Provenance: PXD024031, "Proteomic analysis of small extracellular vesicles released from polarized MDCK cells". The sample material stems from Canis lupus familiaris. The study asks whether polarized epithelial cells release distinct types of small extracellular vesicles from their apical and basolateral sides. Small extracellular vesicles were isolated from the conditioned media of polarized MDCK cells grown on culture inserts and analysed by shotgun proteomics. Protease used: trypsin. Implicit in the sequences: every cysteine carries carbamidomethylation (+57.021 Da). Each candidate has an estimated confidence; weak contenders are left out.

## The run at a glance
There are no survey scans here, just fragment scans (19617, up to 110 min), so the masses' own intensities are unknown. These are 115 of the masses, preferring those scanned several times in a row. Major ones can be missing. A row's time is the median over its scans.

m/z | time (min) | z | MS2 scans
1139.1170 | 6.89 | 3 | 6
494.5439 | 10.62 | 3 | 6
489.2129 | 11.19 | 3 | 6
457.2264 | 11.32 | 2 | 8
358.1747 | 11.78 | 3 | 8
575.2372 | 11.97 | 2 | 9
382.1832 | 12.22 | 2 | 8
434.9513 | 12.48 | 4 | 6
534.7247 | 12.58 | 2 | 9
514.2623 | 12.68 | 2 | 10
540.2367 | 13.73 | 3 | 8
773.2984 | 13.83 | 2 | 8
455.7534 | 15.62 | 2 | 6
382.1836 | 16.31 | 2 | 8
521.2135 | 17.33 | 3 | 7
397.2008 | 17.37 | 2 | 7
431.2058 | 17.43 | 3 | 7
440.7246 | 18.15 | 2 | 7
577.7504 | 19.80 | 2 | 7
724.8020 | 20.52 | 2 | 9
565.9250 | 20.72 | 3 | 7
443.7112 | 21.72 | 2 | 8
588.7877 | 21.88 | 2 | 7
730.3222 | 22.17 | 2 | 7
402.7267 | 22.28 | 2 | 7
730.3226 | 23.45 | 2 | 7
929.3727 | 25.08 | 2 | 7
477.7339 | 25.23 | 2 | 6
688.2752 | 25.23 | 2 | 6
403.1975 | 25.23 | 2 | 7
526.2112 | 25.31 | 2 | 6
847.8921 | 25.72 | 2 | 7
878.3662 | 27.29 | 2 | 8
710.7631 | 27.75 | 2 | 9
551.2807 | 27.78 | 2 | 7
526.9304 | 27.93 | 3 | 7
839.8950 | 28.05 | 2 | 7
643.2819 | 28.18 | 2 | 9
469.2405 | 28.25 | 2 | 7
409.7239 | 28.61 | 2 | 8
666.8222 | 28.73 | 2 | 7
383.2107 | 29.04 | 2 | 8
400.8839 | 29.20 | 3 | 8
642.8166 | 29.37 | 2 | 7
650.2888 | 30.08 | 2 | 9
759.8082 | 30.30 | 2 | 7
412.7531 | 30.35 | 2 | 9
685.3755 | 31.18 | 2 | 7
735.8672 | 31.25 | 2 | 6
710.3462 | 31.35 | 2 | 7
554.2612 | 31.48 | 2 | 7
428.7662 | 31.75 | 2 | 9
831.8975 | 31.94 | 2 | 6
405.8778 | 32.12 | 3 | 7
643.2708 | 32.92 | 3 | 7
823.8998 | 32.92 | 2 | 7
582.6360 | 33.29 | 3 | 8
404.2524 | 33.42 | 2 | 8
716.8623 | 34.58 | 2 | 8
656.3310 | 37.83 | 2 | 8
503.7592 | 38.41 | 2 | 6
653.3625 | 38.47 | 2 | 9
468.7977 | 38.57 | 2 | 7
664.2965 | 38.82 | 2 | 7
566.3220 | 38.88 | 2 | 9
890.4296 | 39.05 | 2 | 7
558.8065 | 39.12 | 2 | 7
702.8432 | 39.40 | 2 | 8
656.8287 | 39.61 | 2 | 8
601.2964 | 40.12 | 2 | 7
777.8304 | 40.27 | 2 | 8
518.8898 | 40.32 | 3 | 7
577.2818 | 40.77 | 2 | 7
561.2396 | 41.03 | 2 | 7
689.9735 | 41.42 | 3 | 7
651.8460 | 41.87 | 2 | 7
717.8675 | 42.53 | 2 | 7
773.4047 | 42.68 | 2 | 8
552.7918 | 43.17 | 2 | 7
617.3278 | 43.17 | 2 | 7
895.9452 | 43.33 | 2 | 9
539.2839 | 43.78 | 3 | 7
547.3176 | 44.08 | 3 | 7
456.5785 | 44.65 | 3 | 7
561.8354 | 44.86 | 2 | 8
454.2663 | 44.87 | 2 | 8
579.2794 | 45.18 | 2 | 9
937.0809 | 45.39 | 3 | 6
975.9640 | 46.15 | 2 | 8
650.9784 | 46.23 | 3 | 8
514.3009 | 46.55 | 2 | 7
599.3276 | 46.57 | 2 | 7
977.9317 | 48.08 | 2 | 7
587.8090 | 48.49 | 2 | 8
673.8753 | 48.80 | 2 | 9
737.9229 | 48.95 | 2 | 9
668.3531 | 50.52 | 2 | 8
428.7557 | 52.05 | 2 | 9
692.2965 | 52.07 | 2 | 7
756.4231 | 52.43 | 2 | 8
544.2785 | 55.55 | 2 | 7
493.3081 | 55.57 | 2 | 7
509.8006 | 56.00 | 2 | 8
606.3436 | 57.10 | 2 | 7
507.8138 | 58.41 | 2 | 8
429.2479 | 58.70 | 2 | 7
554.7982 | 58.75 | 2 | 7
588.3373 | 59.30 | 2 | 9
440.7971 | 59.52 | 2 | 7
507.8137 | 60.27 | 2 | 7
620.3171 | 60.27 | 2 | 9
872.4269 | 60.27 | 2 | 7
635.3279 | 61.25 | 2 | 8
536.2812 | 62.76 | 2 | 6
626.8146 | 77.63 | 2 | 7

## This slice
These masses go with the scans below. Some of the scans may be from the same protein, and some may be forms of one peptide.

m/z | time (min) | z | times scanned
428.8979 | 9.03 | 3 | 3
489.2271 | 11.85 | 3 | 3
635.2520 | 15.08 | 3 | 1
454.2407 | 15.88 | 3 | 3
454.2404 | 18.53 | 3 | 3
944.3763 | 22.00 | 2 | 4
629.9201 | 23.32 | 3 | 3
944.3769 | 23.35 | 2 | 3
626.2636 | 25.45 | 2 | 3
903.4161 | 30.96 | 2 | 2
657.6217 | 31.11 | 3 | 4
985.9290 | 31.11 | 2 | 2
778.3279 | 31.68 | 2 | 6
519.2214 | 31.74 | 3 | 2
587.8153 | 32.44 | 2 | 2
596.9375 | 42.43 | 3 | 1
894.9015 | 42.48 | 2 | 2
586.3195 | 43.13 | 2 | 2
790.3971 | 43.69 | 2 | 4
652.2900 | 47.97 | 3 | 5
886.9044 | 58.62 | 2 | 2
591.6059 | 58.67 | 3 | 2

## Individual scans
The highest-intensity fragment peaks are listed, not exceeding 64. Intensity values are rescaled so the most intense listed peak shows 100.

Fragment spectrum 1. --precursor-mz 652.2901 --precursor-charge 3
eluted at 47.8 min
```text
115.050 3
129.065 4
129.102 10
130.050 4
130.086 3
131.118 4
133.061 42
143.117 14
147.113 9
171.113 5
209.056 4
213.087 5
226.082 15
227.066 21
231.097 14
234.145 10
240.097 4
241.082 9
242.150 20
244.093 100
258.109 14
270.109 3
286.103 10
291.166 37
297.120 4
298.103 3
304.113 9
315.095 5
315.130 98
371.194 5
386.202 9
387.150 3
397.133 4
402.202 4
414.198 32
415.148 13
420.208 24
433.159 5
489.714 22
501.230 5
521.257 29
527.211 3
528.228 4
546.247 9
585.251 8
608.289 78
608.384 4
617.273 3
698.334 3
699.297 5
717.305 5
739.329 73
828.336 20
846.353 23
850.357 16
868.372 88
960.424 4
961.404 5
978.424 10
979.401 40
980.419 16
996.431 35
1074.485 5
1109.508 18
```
Matched peaks:
y1	147.11
y2	234.15
y3	291.17
y4	420.21
y5	521.26
y6	608.29
y7	739.33
y8	868.37
y9	996.43
y10	1109.51
b2	244.09
b3	315.13
b4	414.20
b5	501.23
b7	717.31
b8	846.35
y1-18	129.10
y1-17	130.09
y4-18	402.20
y8-18	850.36
y9-18	978.42
y9-17	979.40
y9-18^2+	489.71
b2-18	226.08
b2-17	227.07
b3-18	297.12
b3-17	298.10
b7-18	699.30
b8-18	828.34
a4	386.20
int. AV-28	143.12
int. AV	171.11
int. TE-18	213.09
int. TE	231.10
int. QE-18	240.10
int. LQ	242.15
int. QE	258.11
int. SDT-18	286.10
int. SDT	304.11
int. ELQ	371.19
int. SDTE	433.16
Proposed sequence: DQAVSDTELQEMSTEGSK - firm, 99%

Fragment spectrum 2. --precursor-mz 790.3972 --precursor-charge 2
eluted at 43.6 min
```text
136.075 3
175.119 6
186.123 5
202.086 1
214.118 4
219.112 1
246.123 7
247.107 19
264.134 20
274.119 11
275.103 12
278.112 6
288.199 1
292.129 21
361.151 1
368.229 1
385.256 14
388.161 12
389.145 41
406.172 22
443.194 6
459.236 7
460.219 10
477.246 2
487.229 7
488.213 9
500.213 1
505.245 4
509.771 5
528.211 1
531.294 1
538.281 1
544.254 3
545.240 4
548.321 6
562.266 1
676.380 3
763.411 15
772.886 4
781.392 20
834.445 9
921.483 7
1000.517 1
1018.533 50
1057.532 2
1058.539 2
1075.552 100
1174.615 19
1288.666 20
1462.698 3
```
Matched peaks:
y1	175.12
y2	288.20
y3	385.26
y4	548.32
y5	676.38
y6	763.41
y7	834.45
y8	921.48
y9	1018.53
y9^2+	509.77
y10	1075.55
y10^2+	538.28
y11	1174.62
y12	1288.67
b2	292.13
b3	406.17
b4	505.25
b5	562.27
y3-17	368.23
y4-17	531.29
y9-18	1000.52
y10-18	1057.53
y10-17	1058.54
b2-18	274.12
b2-17	275.10
b3-18	388.16
b3-17	389.15
b4-18	487.23
b4-17	488.21
b5-18	544.25
b5-17	545.24
a2	264.13
a4	477.25
precursor-18^2+	781.39
int. NV-28	186.12
int. NV	214.12
int. YN	278.11
imm Y	136.08
Proposed sequence: QYNVGPSASQYPLR - firm, 99%

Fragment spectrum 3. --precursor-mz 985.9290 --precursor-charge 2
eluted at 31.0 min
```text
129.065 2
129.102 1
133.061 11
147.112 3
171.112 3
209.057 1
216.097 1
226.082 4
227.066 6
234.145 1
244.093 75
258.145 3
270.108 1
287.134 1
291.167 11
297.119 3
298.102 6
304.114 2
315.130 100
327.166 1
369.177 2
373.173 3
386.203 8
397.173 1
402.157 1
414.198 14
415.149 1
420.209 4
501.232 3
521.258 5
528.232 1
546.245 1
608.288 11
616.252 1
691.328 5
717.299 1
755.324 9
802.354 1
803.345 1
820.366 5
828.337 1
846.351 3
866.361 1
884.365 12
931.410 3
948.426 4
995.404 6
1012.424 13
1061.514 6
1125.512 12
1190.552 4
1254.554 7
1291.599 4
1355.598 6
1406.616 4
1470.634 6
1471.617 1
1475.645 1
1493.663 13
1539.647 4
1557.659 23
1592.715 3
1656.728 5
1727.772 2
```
Compared with scan 1, this peptide measures about 15.99 Da heavier. The peaks in common include scan 1's b7, b8, y1, y2, y3, y4, y5 and y6. Shifted by that mass: scan 1's y7 to 755.32, y8 to 884.37, y9 to 1012.42, y10 to 1125.51.
Matched peaks:
y1	147.11
y2	234.15
y3	291.17
y4	420.21
y5	521.26
y6	608.29
y7	755.32
y8	884.37
y9	1012.42
y10	1125.51
y11	1254.55
y12	1355.60
y13	1470.63
y14	1557.66
y15	1656.73
y16	1727.77
b2	244.09
b3	315.13
b4	414.20
b5	501.23
b6	616.25
b7	717.30
b8	846.35
y1-18	129.10
y7-64	691.33
y8-64	820.37
y8-18	866.36
y9-64	948.43
y9-17	995.40
y10-64	1061.51
y11-64	1190.55
y12-64	1291.60
y14-64	1493.66
y14-18	1539.65
b2-18	226.08
b2-17	227.07
b3-18	297.12
b3-17	298.10
b4-17	397.17
b8-18	828.34
a2	216.10
a3	287.13
a4	386.20
int. AV	171.11
int. AVS	258.15
int. SDT	304.11
int. AVSD	373.17
Proposed sequence: DQAVSDTELQEM(ox)STEGSK - firm, 99%

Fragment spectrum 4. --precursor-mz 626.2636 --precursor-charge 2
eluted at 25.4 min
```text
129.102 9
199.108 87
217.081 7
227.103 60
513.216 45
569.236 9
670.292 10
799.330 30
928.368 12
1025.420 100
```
Matched peaks:
y4	569.24
y5	670.29
y6	799.33
y7	928.37
y8	1025.42
y8^2+	513.22
b2	227.10
y1-18	129.10
a2	199.11
Proposed sequence: PEPEETCFDK - firm, 99%

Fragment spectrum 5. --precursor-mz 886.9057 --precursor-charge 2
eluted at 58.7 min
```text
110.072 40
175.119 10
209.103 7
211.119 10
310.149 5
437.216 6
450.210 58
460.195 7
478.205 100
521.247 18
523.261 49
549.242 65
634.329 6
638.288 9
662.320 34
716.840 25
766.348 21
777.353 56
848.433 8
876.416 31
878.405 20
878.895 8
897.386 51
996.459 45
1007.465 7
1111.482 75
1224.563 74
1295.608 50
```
Matched peaks:
y1	175.12
y4	523.26
y5	638.29
y6	766.35
y7	897.39
y8	996.46
y9	1111.48
y10	1224.56
y11	1295.61
y12^2+	716.84
b4	478.21
b5	549.24
b6	662.32
b7	777.35
b8	876.42
b9	1007.47
b4-18	460.20
a4	450.21
a5	521.25
a6	634.33
int. HA	209.10
int. THA	310.15
int. HALD	437.22
imm H	110.07
Proposed sequence: (pyro)-QQTHALDVMQDSFNR - firm, 99%

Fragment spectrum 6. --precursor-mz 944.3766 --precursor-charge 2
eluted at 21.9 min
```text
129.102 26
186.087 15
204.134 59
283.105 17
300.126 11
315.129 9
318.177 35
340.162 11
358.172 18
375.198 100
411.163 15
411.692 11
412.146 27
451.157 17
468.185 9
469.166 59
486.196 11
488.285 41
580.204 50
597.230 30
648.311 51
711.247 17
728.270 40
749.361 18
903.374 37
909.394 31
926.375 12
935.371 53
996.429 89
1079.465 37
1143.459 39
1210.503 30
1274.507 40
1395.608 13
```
Matched peaks:
y2	204.13
y3	318.18
y4	375.20
y5	488.29
y6	648.31
y7	749.36
y8	909.39
y9	996.43
y10	1143.46
y11	1274.51
b2	186.09
b3	315.13
b5	486.20
y1-18	129.10
y4-17	358.17
y10-64	1079.47
y11-64	1210.50
b4-18	411.16
b4-17	412.15
b5-18	468.19
b5-17	469.17
b6-17	597.23
b7-17	728.27
precursor-18^2+	935.37
Proposed sequence: QGENGQMM(ox)SCTCLGNGK - firm, 99%

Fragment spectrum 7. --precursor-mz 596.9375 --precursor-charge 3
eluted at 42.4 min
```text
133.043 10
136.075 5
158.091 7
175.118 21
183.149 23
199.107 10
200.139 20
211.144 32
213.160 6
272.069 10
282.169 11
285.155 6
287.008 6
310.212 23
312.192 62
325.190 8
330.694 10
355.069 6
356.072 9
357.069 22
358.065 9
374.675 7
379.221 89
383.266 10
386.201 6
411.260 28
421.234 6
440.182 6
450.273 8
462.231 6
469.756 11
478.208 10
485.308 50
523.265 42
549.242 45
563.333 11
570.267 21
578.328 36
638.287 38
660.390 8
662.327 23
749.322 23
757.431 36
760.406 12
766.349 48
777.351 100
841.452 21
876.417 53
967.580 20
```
Compared with scan 5, this peptide measures about 15.99 Da heavier. Shared peaks include scan 5's b5, b6, b7, b8, y1, y4, y5 and y6.
Matched peaks:
y1	175.12
y4	523.27
y5	638.29
y6	766.35
b4	478.21
b5	549.24
b6	662.33
b7	777.35
b8	876.42
y1-17	158.09
y6-17	749.32
y6-18^2+	374.68
Proposed sequence: (pyro)-QQTHALDVM(ox)QDSFNR - firm, 99%

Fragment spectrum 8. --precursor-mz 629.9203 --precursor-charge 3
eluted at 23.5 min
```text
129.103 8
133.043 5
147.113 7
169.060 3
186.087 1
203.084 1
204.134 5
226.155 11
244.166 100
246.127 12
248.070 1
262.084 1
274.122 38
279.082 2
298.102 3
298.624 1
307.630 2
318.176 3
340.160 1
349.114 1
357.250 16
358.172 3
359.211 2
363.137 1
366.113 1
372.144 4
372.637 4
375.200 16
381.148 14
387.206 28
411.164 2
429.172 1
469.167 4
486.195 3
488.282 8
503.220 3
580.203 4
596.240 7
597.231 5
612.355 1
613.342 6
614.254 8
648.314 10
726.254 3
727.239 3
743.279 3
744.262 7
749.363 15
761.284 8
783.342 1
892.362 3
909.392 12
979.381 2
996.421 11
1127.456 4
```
Same neutral mass as scan 6, at another charge, but 2 min later. A modification may sit on another residue here, which would move the fragments between the two sites. The peaks in common include scan 6's y2, y3, y4, y5, y6, y7, y8 and y9.
Matched peaks:
y1	147.11
y2	204.13
y3	318.18
y4	375.20
y5	488.28
y6	648.31
y7	749.36
y8	909.39
y9	996.42
y10	1127.46
b2	186.09
b4	429.17
b5	486.20
b6	614.25
b7	761.28
y1-18	129.10
y4-17	358.17
y8-17	892.36
b2-17	169.06
b3-17	298.10
b4-18	411.16
b5-17	469.17
b6-18	596.24
b6-17	597.23
b7-18	743.28
b7-17	744.26
int. SCT	349.11
int. M(ox)MS	366.11
imm C(cam)	133.04
Proposed sequence: QGENGQM(ox)MSCTCLGNGK - firm, 99%

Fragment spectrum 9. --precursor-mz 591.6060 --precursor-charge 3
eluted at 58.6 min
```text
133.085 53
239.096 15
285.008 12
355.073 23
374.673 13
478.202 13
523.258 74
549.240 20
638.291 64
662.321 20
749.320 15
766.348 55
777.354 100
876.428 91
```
Same neutral mass as scan 5, in a different charge state and at about the same time. Recurring here: scan 5's b4, b5, b6, b7, b8, y4, y5 and y6.
Matched peaks:
y4	523.26
y5	638.29
y6	766.35
b4	478.20
b5	549.24
b6	662.32
b7	777.35
b8	876.43
y6-17	749.32
y6-18^2+	374.67
Proposed sequence: (pyro)-QQTHALDVMQDSFNR - firm, 99%

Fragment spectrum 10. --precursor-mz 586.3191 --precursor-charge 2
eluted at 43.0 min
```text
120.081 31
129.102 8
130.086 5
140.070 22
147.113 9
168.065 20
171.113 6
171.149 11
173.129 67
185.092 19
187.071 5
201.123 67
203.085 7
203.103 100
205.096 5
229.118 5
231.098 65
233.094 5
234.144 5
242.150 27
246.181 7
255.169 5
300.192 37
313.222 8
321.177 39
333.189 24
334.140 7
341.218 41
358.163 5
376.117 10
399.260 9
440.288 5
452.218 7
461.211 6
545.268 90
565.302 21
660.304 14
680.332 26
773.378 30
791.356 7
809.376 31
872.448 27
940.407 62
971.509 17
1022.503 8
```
Matched peaks:
y3	333.19
y5	545.27
y7	773.38
y8	872.45
y9	971.51
b2	201.12
b3	300.19
b4	399.26
a2	173.13
Proposed sequence: SIVVIDPDTGR - firm, 99%
Probable co-eluting peptide: TEMEDLMSSK (2+, m/z 585.75): y1 147.11, b2 231.10, y2 234.14, y3 321.18, y4 452.22, y5 565.30, y6 680.33, y7 809.38, y8 940.41

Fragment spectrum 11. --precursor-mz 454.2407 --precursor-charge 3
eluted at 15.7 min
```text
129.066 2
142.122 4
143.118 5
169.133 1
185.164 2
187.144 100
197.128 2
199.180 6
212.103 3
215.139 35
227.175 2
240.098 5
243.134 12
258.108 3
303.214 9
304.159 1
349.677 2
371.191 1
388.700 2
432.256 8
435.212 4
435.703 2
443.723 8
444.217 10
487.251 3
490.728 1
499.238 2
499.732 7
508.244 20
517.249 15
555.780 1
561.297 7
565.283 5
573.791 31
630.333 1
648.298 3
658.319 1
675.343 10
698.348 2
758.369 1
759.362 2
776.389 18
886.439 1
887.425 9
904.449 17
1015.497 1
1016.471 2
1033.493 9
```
Matched peaks:
y2	303.21
y3	432.26
y4	561.30
y5	675.34
y6	776.39
y6^2+	388.70
y7	904.45
y8	1033.49
y8^2+	517.25
y9^2+	573.79
y10^2+	630.33
b2	215.14
y5-17	658.32
y6-17	759.36
y7-18	886.44
y7-17	887.43
y7-18^2+	443.72
y7-17^2+	444.22
y8-17	1016.47
y8-18^2+	508.24
y9-17^2+	565.28
b2-18	197.13
a2	187.14
int. LI-28	199.18
int. LI	227.18
int. EQ-18	240.10
int. IE	243.13
int. EQ	258.11
int. IEQ	371.19
Proposed sequence: TLIEQTNEERK - firm, 99%

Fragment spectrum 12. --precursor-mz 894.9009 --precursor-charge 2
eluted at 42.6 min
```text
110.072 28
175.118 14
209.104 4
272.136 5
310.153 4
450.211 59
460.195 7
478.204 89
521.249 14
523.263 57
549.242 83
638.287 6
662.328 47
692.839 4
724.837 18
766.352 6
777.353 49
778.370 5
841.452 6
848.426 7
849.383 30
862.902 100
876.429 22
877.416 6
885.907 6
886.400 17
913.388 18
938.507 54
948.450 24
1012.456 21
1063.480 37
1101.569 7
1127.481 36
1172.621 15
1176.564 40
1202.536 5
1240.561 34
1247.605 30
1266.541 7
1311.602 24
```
The same neutral mass as scan 7, in a different charge state and at about the same time. Shared peaks include scan 7's b5, b6, b7, b8, y1, y4, y5 and y6.
Matched peaks:
y1	175.12
y4	523.26
y5	638.29
y6	766.35
y7	913.39
y8	1012.46
y9	1127.48
y10	1240.56
y11	1311.60
y12^2+	724.84
b4	478.20
b5	549.24
b6	662.33
b7	777.35
b8	876.43
b11	1266.54
y2-17	272.14
y7-64	849.38
y8-64	948.45
y9-64	1063.48
y10-64	1176.56
y11-64	1247.61
y12-64^2+	692.84
b4-18	460.20
a4	450.21
a5	521.25
a8	848.43
precursor-64^2+	862.90
precursor-18^2+	885.91
precursor-17^2+	886.40
int. HA	209.10
int. THA	310.15
imm H	110.07
Proposed sequence: (pyro)-QQTHALDVM(ox)QDSFNR - firm, 99%

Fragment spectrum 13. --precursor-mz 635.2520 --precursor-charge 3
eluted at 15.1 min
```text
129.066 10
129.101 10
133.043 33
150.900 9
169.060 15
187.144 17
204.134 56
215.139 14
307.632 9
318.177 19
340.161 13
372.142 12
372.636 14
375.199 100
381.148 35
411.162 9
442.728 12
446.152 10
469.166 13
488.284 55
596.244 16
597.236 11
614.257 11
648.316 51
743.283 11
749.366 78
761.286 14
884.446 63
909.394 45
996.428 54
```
Against scan 8, this peptide measures about 16.00 Da heavier. The peaks in common include scan 8's y2, y3, y4, y5, y6, y7, y8 and y9.
Matched peaks:
y2	204.13
y3	318.18
y4	375.20
y5	488.28
y6	648.32
y7	749.37
y8	909.39
y9	996.43
b6	614.26
b7	761.29
y1-18	129.10
b2-17	169.06
b4-18	411.16
b5-17	469.17
b6-18	596.24
b6-17	597.24
b7-18	743.28
imm C(cam)	133.04
Proposed sequence: QGENGQM(ox)M(ox)SCTCLGNGK - firm, 99%

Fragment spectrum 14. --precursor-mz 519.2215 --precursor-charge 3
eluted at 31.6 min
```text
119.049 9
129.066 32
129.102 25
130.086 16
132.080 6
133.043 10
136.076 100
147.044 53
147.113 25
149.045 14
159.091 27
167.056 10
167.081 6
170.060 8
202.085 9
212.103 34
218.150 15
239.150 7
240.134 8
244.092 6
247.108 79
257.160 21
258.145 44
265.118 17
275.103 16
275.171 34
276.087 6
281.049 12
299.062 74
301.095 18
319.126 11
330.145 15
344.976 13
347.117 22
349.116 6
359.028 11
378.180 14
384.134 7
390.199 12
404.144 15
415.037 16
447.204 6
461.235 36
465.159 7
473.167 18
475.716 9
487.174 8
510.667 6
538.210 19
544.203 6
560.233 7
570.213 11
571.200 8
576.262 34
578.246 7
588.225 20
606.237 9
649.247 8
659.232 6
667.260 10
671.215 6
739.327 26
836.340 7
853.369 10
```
Matched peaks:
y1	147.11
y2	275.17
y3	390.20
y4	461.24
y5	576.26
y6	739.33
y7	853.37
y8^2+	475.72
b2	347.12
b3	404.14
b5	606.24
y1-18	129.10
y1-17	130.09
y2-18	257.16
y2-17	258.15
y7-17	836.34
b4-18	487.17
b5-18	588.23
a2	319.13
int. YDAD	465.16
imm C(cam)	133.04
imm Y	136.08
imm W	159.09
Proposed sequence: WCGTTPNYDADQK - firm, 99%

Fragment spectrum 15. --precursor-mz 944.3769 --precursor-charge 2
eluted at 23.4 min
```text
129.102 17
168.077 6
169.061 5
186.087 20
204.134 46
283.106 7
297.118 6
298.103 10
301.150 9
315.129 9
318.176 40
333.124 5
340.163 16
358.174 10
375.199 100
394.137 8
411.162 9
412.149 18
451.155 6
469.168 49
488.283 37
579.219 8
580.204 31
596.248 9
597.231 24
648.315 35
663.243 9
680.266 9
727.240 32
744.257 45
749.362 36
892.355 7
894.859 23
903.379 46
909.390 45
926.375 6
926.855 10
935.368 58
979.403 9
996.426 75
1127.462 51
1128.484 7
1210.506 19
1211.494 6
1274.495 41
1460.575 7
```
Same neutral mass as scan 8, at another charge and at about the same time. The peaks in common include scan 8's y3, y4, y5, y6, y7, y8, y9 and y10.
Matched peaks:
y2	204.13
y3	318.18
y4	375.20
y5	488.28
y6	648.32
y7	749.36
y8	909.39
y9	996.43
y10	1127.46
y11	1274.50
b2	186.09
b3	315.13
y1-18	129.10
y3-17	301.15
y4-17	358.17
y8-17	892.36
y9-17	979.40
y11-64	1210.51
b2-18	168.08
b2-17	169.06
b3-18	297.12
b3-17	298.10
b4-18	411.16
b4-17	412.15
b5-17	469.17
b6-18	596.25
b6-17	597.23
b7-17	744.26
precursor-18^2+	935.37
int. GQM(ox)	333.12
Proposed sequence: QGENGQM(ox)MSCTCLGNGK - firm, 99%

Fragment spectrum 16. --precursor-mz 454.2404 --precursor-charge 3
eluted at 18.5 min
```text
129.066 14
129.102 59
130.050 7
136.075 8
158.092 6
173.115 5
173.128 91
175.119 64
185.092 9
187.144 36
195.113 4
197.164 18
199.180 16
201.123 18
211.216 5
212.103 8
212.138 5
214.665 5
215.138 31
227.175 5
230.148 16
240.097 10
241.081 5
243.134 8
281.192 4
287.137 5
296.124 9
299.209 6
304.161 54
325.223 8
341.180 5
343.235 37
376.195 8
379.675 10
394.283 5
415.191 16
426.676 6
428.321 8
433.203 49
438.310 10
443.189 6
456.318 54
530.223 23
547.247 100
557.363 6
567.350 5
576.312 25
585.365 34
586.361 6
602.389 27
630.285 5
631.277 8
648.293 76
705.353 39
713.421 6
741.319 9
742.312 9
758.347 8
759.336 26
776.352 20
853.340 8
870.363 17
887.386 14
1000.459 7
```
Matched peaks:
y1	175.12
y2	304.16
y3	433.20
y4	547.25
y5	648.29
y6	776.35
b2	230.15
b3	343.24
b4	456.32
b5	585.37
b6	713.42
y1-17	158.09
y2-17	287.14
y3-18	415.19
y4-17	530.22
y5-18	630.29
y5-17	631.28
y6-18	758.35
y6-17	759.34
y6-18^2+	379.68
y7-18	887.39
y8-18	1000.46
b2-18	212.14
b3-18	325.22
b4-18	438.31
b5-18	567.35
a4	428.32
a5	557.36
int. TL-28	187.14
int. LI-28	199.18
int. TL	215.14
int. LI	227.18
int. IE	243.13
Proposed sequence: KTLIEQTNEER - firm, 99%

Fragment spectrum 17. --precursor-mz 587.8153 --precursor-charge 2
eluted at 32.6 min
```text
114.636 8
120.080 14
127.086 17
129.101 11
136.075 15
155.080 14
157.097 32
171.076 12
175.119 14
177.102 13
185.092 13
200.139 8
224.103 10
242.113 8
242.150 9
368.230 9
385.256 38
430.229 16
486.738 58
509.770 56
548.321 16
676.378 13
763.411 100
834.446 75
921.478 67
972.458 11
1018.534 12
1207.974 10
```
Against scan 2, the neutral mass is about 405.16 Da lighter. The peaks in common include scan 2's y3, y4, y5, y6, y7, y8, y9 and y9^2+.
Matched peaks:
y1	175.12
y3	385.26
y4	548.32
y5	676.38
y6	763.41
y7	834.45
y8	921.48
y9	1018.53
y9^2+	509.77
b2	157.10
y3-17	368.23
a2	129.10
int. GP-28	127.09
int. GP	155.08
int. PS	185.09
int. GPS-18	224.10
int. GPS	242.11
imm Y	136.08
Proposed sequence: VGPSASQYPLR - firm, 99%

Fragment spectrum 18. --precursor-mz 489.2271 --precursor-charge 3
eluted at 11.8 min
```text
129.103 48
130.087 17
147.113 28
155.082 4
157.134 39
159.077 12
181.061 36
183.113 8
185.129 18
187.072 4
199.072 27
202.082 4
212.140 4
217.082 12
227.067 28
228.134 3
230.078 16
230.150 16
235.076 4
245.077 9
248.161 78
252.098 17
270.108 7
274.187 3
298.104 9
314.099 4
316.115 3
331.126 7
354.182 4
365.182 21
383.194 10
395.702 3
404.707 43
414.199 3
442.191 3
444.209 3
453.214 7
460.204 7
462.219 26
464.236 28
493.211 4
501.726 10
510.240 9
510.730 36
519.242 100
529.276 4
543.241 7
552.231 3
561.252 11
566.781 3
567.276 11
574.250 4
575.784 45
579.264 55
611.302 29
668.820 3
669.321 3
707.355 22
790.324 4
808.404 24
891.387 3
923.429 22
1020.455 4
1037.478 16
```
Matched peaks:
y1	147.11
y2	248.16
y4	464.24
y5	579.26
y6	707.36
y6^2+	354.18
y7	808.40
y7^2+	404.71
y8	923.43
y8^2+	462.22
y9	1037.48
y9^2+	519.24
y10^2+	575.78
y11^2+	611.30
y12^2+	668.82
b2	245.08
b3	316.12
b5	543.24
b8^2+	444.21
b9^2+	501.73
y1-18	129.10
y1-17	130.09
y2-18	230.15
y5-18	561.25
y7-18^2+	395.70
y8-18^2+	453.21
y9-17	1020.46
y9-18^2+	510.24
y9-17^2+	510.73
y10-18^2+	566.78
y10-17^2+	567.28
b2-18	227.07
b3-18	298.10
b9-17^2+	493.21
a2	217.08
int. AL-28	157.13
int. DA-28	159.08
int. AL	185.13
int. DA	187.07
int. ND-28	202.08
int. LN	228.13
int. ND	230.08
int. NDT	331.13
int. DALN	414.20
int. DTKD	460.20
y12^2+ isotope	669.32
Proposed sequence: EDALNDTKDSETK - firm, 99%

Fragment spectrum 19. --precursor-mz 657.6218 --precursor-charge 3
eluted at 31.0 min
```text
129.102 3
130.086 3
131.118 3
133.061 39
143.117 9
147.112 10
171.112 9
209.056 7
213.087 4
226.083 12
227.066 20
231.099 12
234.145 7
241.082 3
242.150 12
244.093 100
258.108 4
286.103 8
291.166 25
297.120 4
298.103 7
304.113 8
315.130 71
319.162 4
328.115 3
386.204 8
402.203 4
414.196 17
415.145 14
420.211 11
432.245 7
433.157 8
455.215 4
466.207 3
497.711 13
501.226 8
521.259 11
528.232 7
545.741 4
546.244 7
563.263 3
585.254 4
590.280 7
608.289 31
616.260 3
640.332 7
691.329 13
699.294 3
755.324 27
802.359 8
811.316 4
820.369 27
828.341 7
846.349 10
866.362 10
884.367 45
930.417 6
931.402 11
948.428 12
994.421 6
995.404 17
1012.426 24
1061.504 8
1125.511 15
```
Same neutral mass as scan 3, in a different charge state and at about the same time. Shared peaks include that scan's y3, y4, y5, y6, y7, y8, y9 and y10.
Matched peaks:
y1	147.11
y2	234.15
y3	291.17
y4	420.21
y5	521.26
y6	608.29
y7	755.32
y8	884.37
y9	1012.43
y10	1125.51
y10^2+	563.26
b2	244.09
b3	315.13
b4	414.20
b5	501.23
b6	616.26
b8	846.35
y1-18	129.10
y1-17	130.09
y4-18	402.20
y6-18	590.28
y7-64	691.33
y8-64	820.37
y8-18	866.36
y9-64	948.43
y9-18	994.42
y9-17	995.40
y9-18^2+	497.71
y10-64	1061.50
b2-18	226.08
b2-17	227.07
b3-18	297.12
b3-17	298.10
b7-18	699.29
b8-18	828.34
a4	386.20
int. AV-28	143.12
int. AV	171.11
int. TE-18	213.09
int. TE	231.10
int. LQ	242.15
int. QE	258.11
int. SDT-18	286.10
int. SDT	304.11
int. SDTE	433.16
Proposed sequence: DQAVSDTELQEM(ox)STEGSK - firm, 99%

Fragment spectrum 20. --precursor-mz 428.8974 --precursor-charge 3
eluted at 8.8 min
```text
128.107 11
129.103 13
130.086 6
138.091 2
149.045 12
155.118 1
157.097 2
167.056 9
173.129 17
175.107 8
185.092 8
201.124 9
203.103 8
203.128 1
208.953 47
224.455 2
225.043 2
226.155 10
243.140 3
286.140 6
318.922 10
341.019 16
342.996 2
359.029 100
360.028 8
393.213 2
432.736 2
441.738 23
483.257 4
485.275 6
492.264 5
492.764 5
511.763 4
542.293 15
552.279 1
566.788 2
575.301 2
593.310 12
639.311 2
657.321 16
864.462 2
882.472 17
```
Matched peaks:
y5	485.28
y5^2+	243.14
y6	542.29
y7	657.32
y8^2+	393.21
y9	882.47
y9^2+	441.74
y10^2+	492.26
y12^2+	593.31
b2	201.12
y1-18	129.10
y1-17	130.09
y3-18^2+	157.10
y7-18	639.31
y9-18	864.46
y9-18^2+	432.74
y10-18^2+	483.26
a2	173.13
int. PKN(deam)GPG	552.28
y10^2+ isotope	492.76
Proposed sequence: VTTTPKN(deam)GPGPSK - firm, 99%

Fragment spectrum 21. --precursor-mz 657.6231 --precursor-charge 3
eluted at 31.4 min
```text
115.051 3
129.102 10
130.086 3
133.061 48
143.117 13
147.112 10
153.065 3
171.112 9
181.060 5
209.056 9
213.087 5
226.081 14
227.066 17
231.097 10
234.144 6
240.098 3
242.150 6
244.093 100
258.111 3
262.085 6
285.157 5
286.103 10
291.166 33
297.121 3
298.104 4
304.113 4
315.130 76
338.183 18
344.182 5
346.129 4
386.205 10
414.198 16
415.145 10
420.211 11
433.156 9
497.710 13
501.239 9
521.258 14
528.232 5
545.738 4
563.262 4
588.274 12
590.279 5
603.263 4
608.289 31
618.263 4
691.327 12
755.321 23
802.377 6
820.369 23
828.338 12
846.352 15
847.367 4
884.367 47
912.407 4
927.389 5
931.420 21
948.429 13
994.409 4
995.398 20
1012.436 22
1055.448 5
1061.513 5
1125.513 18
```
Same precursor as scan 19 and at about the same time. The peaks in common include scan 19's y4, y5, y6, y7, y8, y9, y10 and y10^2+.
Matched peaks:
y1	147.11
y2	234.14
y3	291.17
y4	420.21
y5	521.26
y6	608.29
y7	755.32
y8	884.37
y9	1012.44
y10	1125.51
y10^2+	563.26
b2	244.09
b3	315.13
b4	414.20
b5	501.24
b8	846.35
y1-18	129.10
y1-17	130.09
y6-18	590.28
y7-64	691.33
y9-64	948.43
y9-18	994.41
y9-17	995.40
y9-18^2+	497.71
y10-64	1061.51
y15-17^2+	820.37
b2-18	226.08
b2-17	227.07
b3-18	297.12
b3-17	298.10
b8-18	828.34
a4	386.21
int. AV-28	143.12
int. AV	171.11
int. TE-18	213.09
int. TE	231.10
int. LQ	242.15
int. SDT-18	286.10
int. SDT	304.11
int. TEL	344.18
int. SDTE	433.16
Proposed sequence: DQAVSDTELQEM(ox)STEGSK - firm, 99%

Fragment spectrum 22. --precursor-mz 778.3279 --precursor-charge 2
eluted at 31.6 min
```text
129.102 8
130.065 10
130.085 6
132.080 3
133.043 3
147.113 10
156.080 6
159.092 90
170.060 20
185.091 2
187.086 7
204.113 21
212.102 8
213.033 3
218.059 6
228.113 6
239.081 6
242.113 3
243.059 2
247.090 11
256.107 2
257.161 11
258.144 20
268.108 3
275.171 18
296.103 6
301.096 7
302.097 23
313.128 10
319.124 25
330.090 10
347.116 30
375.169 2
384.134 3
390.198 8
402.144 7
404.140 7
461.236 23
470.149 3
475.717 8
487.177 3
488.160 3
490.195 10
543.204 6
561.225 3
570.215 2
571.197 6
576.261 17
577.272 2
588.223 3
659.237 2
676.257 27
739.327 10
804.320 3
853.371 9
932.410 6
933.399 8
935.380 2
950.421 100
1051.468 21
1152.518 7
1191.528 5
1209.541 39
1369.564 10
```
Same neutral mass as scan 14, in a different charge state and at about the same time. Shared peaks include that scan's y1, y2, y3, y4, y5, y6, y7 and y8^2+.
Matched peaks:
y1	147.11
y2	275.17
y3	390.20
y4	461.24
y5	576.26
y6	739.33
y7	853.37
y8	950.42
y8^2+	475.72
y9	1051.47
y10	1152.52
y11	1209.54
y12	1369.56
b2	347.12
b3	404.14
y1-18	129.10
y1-17	130.09
y2-18	257.16
y2-17	258.14
y8-18	932.41
y8-17	933.40
y11-18	1191.53
b4-18	487.18
b5-18	588.22
a2	319.12
int. PN	212.10
int. CG	218.06
int. DAD	302.10
int. PNY	375.17
int. PNYD	490.20
int. PNYDAD	676.26
imm C(cam)	133.04
imm W	159.09
Proposed sequence: WCGTTPNYDADQK - firm, 99%

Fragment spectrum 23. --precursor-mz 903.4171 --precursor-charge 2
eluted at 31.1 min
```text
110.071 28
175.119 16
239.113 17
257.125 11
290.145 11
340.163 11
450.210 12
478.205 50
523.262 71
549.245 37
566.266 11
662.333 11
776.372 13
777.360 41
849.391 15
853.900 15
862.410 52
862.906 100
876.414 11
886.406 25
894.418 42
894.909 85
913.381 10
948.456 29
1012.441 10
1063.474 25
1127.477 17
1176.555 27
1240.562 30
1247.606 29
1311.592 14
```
Compared with scan 7, the neutral mass is about 17.03 Da heavier. Shared peaks include scan 7's y1 and y4. Moved by the same mass: scan 7's b5 to 566.27.
Matched peaks:
y1	175.12
y4	523.26
y7	913.38
y8	1012.44
y9	1127.48
y10	1240.56
y11	1311.59
b2	257.13
b5	566.27
y8-64	948.46
y9-64	1063.47
y10-64	1176.56
y11-64	1247.61
b2-18	239.11
b3-18	340.16
b4-17	478.21
b5-17	549.25
b6-17	662.33
b7-18	776.37
b7-17	777.36
b8-17	876.41
precursor-18^2+	894.42
precursor-17^2+	894.91
imm H	110.07
Proposed sequence: QQTHALDVM(ox)QDSFNR - firm, 99%

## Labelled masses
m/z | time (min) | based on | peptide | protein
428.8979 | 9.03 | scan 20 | VTTTPKN(deam)GPGPSK | FN1
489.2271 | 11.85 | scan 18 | EDALNDTKDSETK | CLU
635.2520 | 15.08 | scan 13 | QGENGQM(ox)M(ox)SCTCLGNGK | FN1
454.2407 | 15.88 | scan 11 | TLIEQTNEERK | CLU
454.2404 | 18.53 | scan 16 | KTLIEQTNEER | CLU
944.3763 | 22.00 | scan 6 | QGENGQMM(ox)SCTCLGNGK | FN1
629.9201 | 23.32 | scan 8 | QGENGQM(ox)MSCTCLGNGK | FN1
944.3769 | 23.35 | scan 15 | QGENGQM(ox)MSCTCLGNGK | FN1
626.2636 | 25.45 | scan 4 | PEPEETCFDK | FN1
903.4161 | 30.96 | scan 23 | QQTHALDVM(ox)QDSFNR | CLU
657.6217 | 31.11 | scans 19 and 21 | DQAVSDTELQEM(ox)STEGSK | CLU
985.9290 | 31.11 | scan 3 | DQAVSDTELQEM(ox)STEGSK | CLU
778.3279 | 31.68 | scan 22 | WCGTTPNYDADQK | FN1
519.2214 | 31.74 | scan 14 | WCGTTPNYDADQK | FN1
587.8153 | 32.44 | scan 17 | VGPSASQYPLR | FN1
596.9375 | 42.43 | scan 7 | (pyro)-QQTHALDVM(ox)QDSFNR | CLU
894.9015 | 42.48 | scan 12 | (pyro)-QQTHALDVM(ox)QDSFNR | CLU
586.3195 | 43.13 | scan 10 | SIVVIDPDTGR | PPL
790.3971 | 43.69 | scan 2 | QYNVGPSASQYPLR | FN1
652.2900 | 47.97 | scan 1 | DQAVSDTELQEMSTEGSK | CLU
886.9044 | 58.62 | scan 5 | (pyro)-QQTHALDVMQDSFNR | CLU
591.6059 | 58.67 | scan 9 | (pyro)-QQTHALDVMQDSFNR | CLU

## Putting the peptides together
- Scans 1, 3, 5, 7, 9, 11, 12, 16, 18, 19, 21 and 23: 5 peptides of Clusterin (CLU, P25473). These scans cover residues 23-40, 57-68, 82-94 and 168-182 of its 445 residues.
- Scans 2, 4, 6, 8, 13, 14, 15, 17, 20 and 22: 6 peptides of Fibronectin (FN1, Q28275). These scans cover residues 68-77, 422-434, 1005-1018, 1613-1625 and 2090-2106 of its 2208 residues.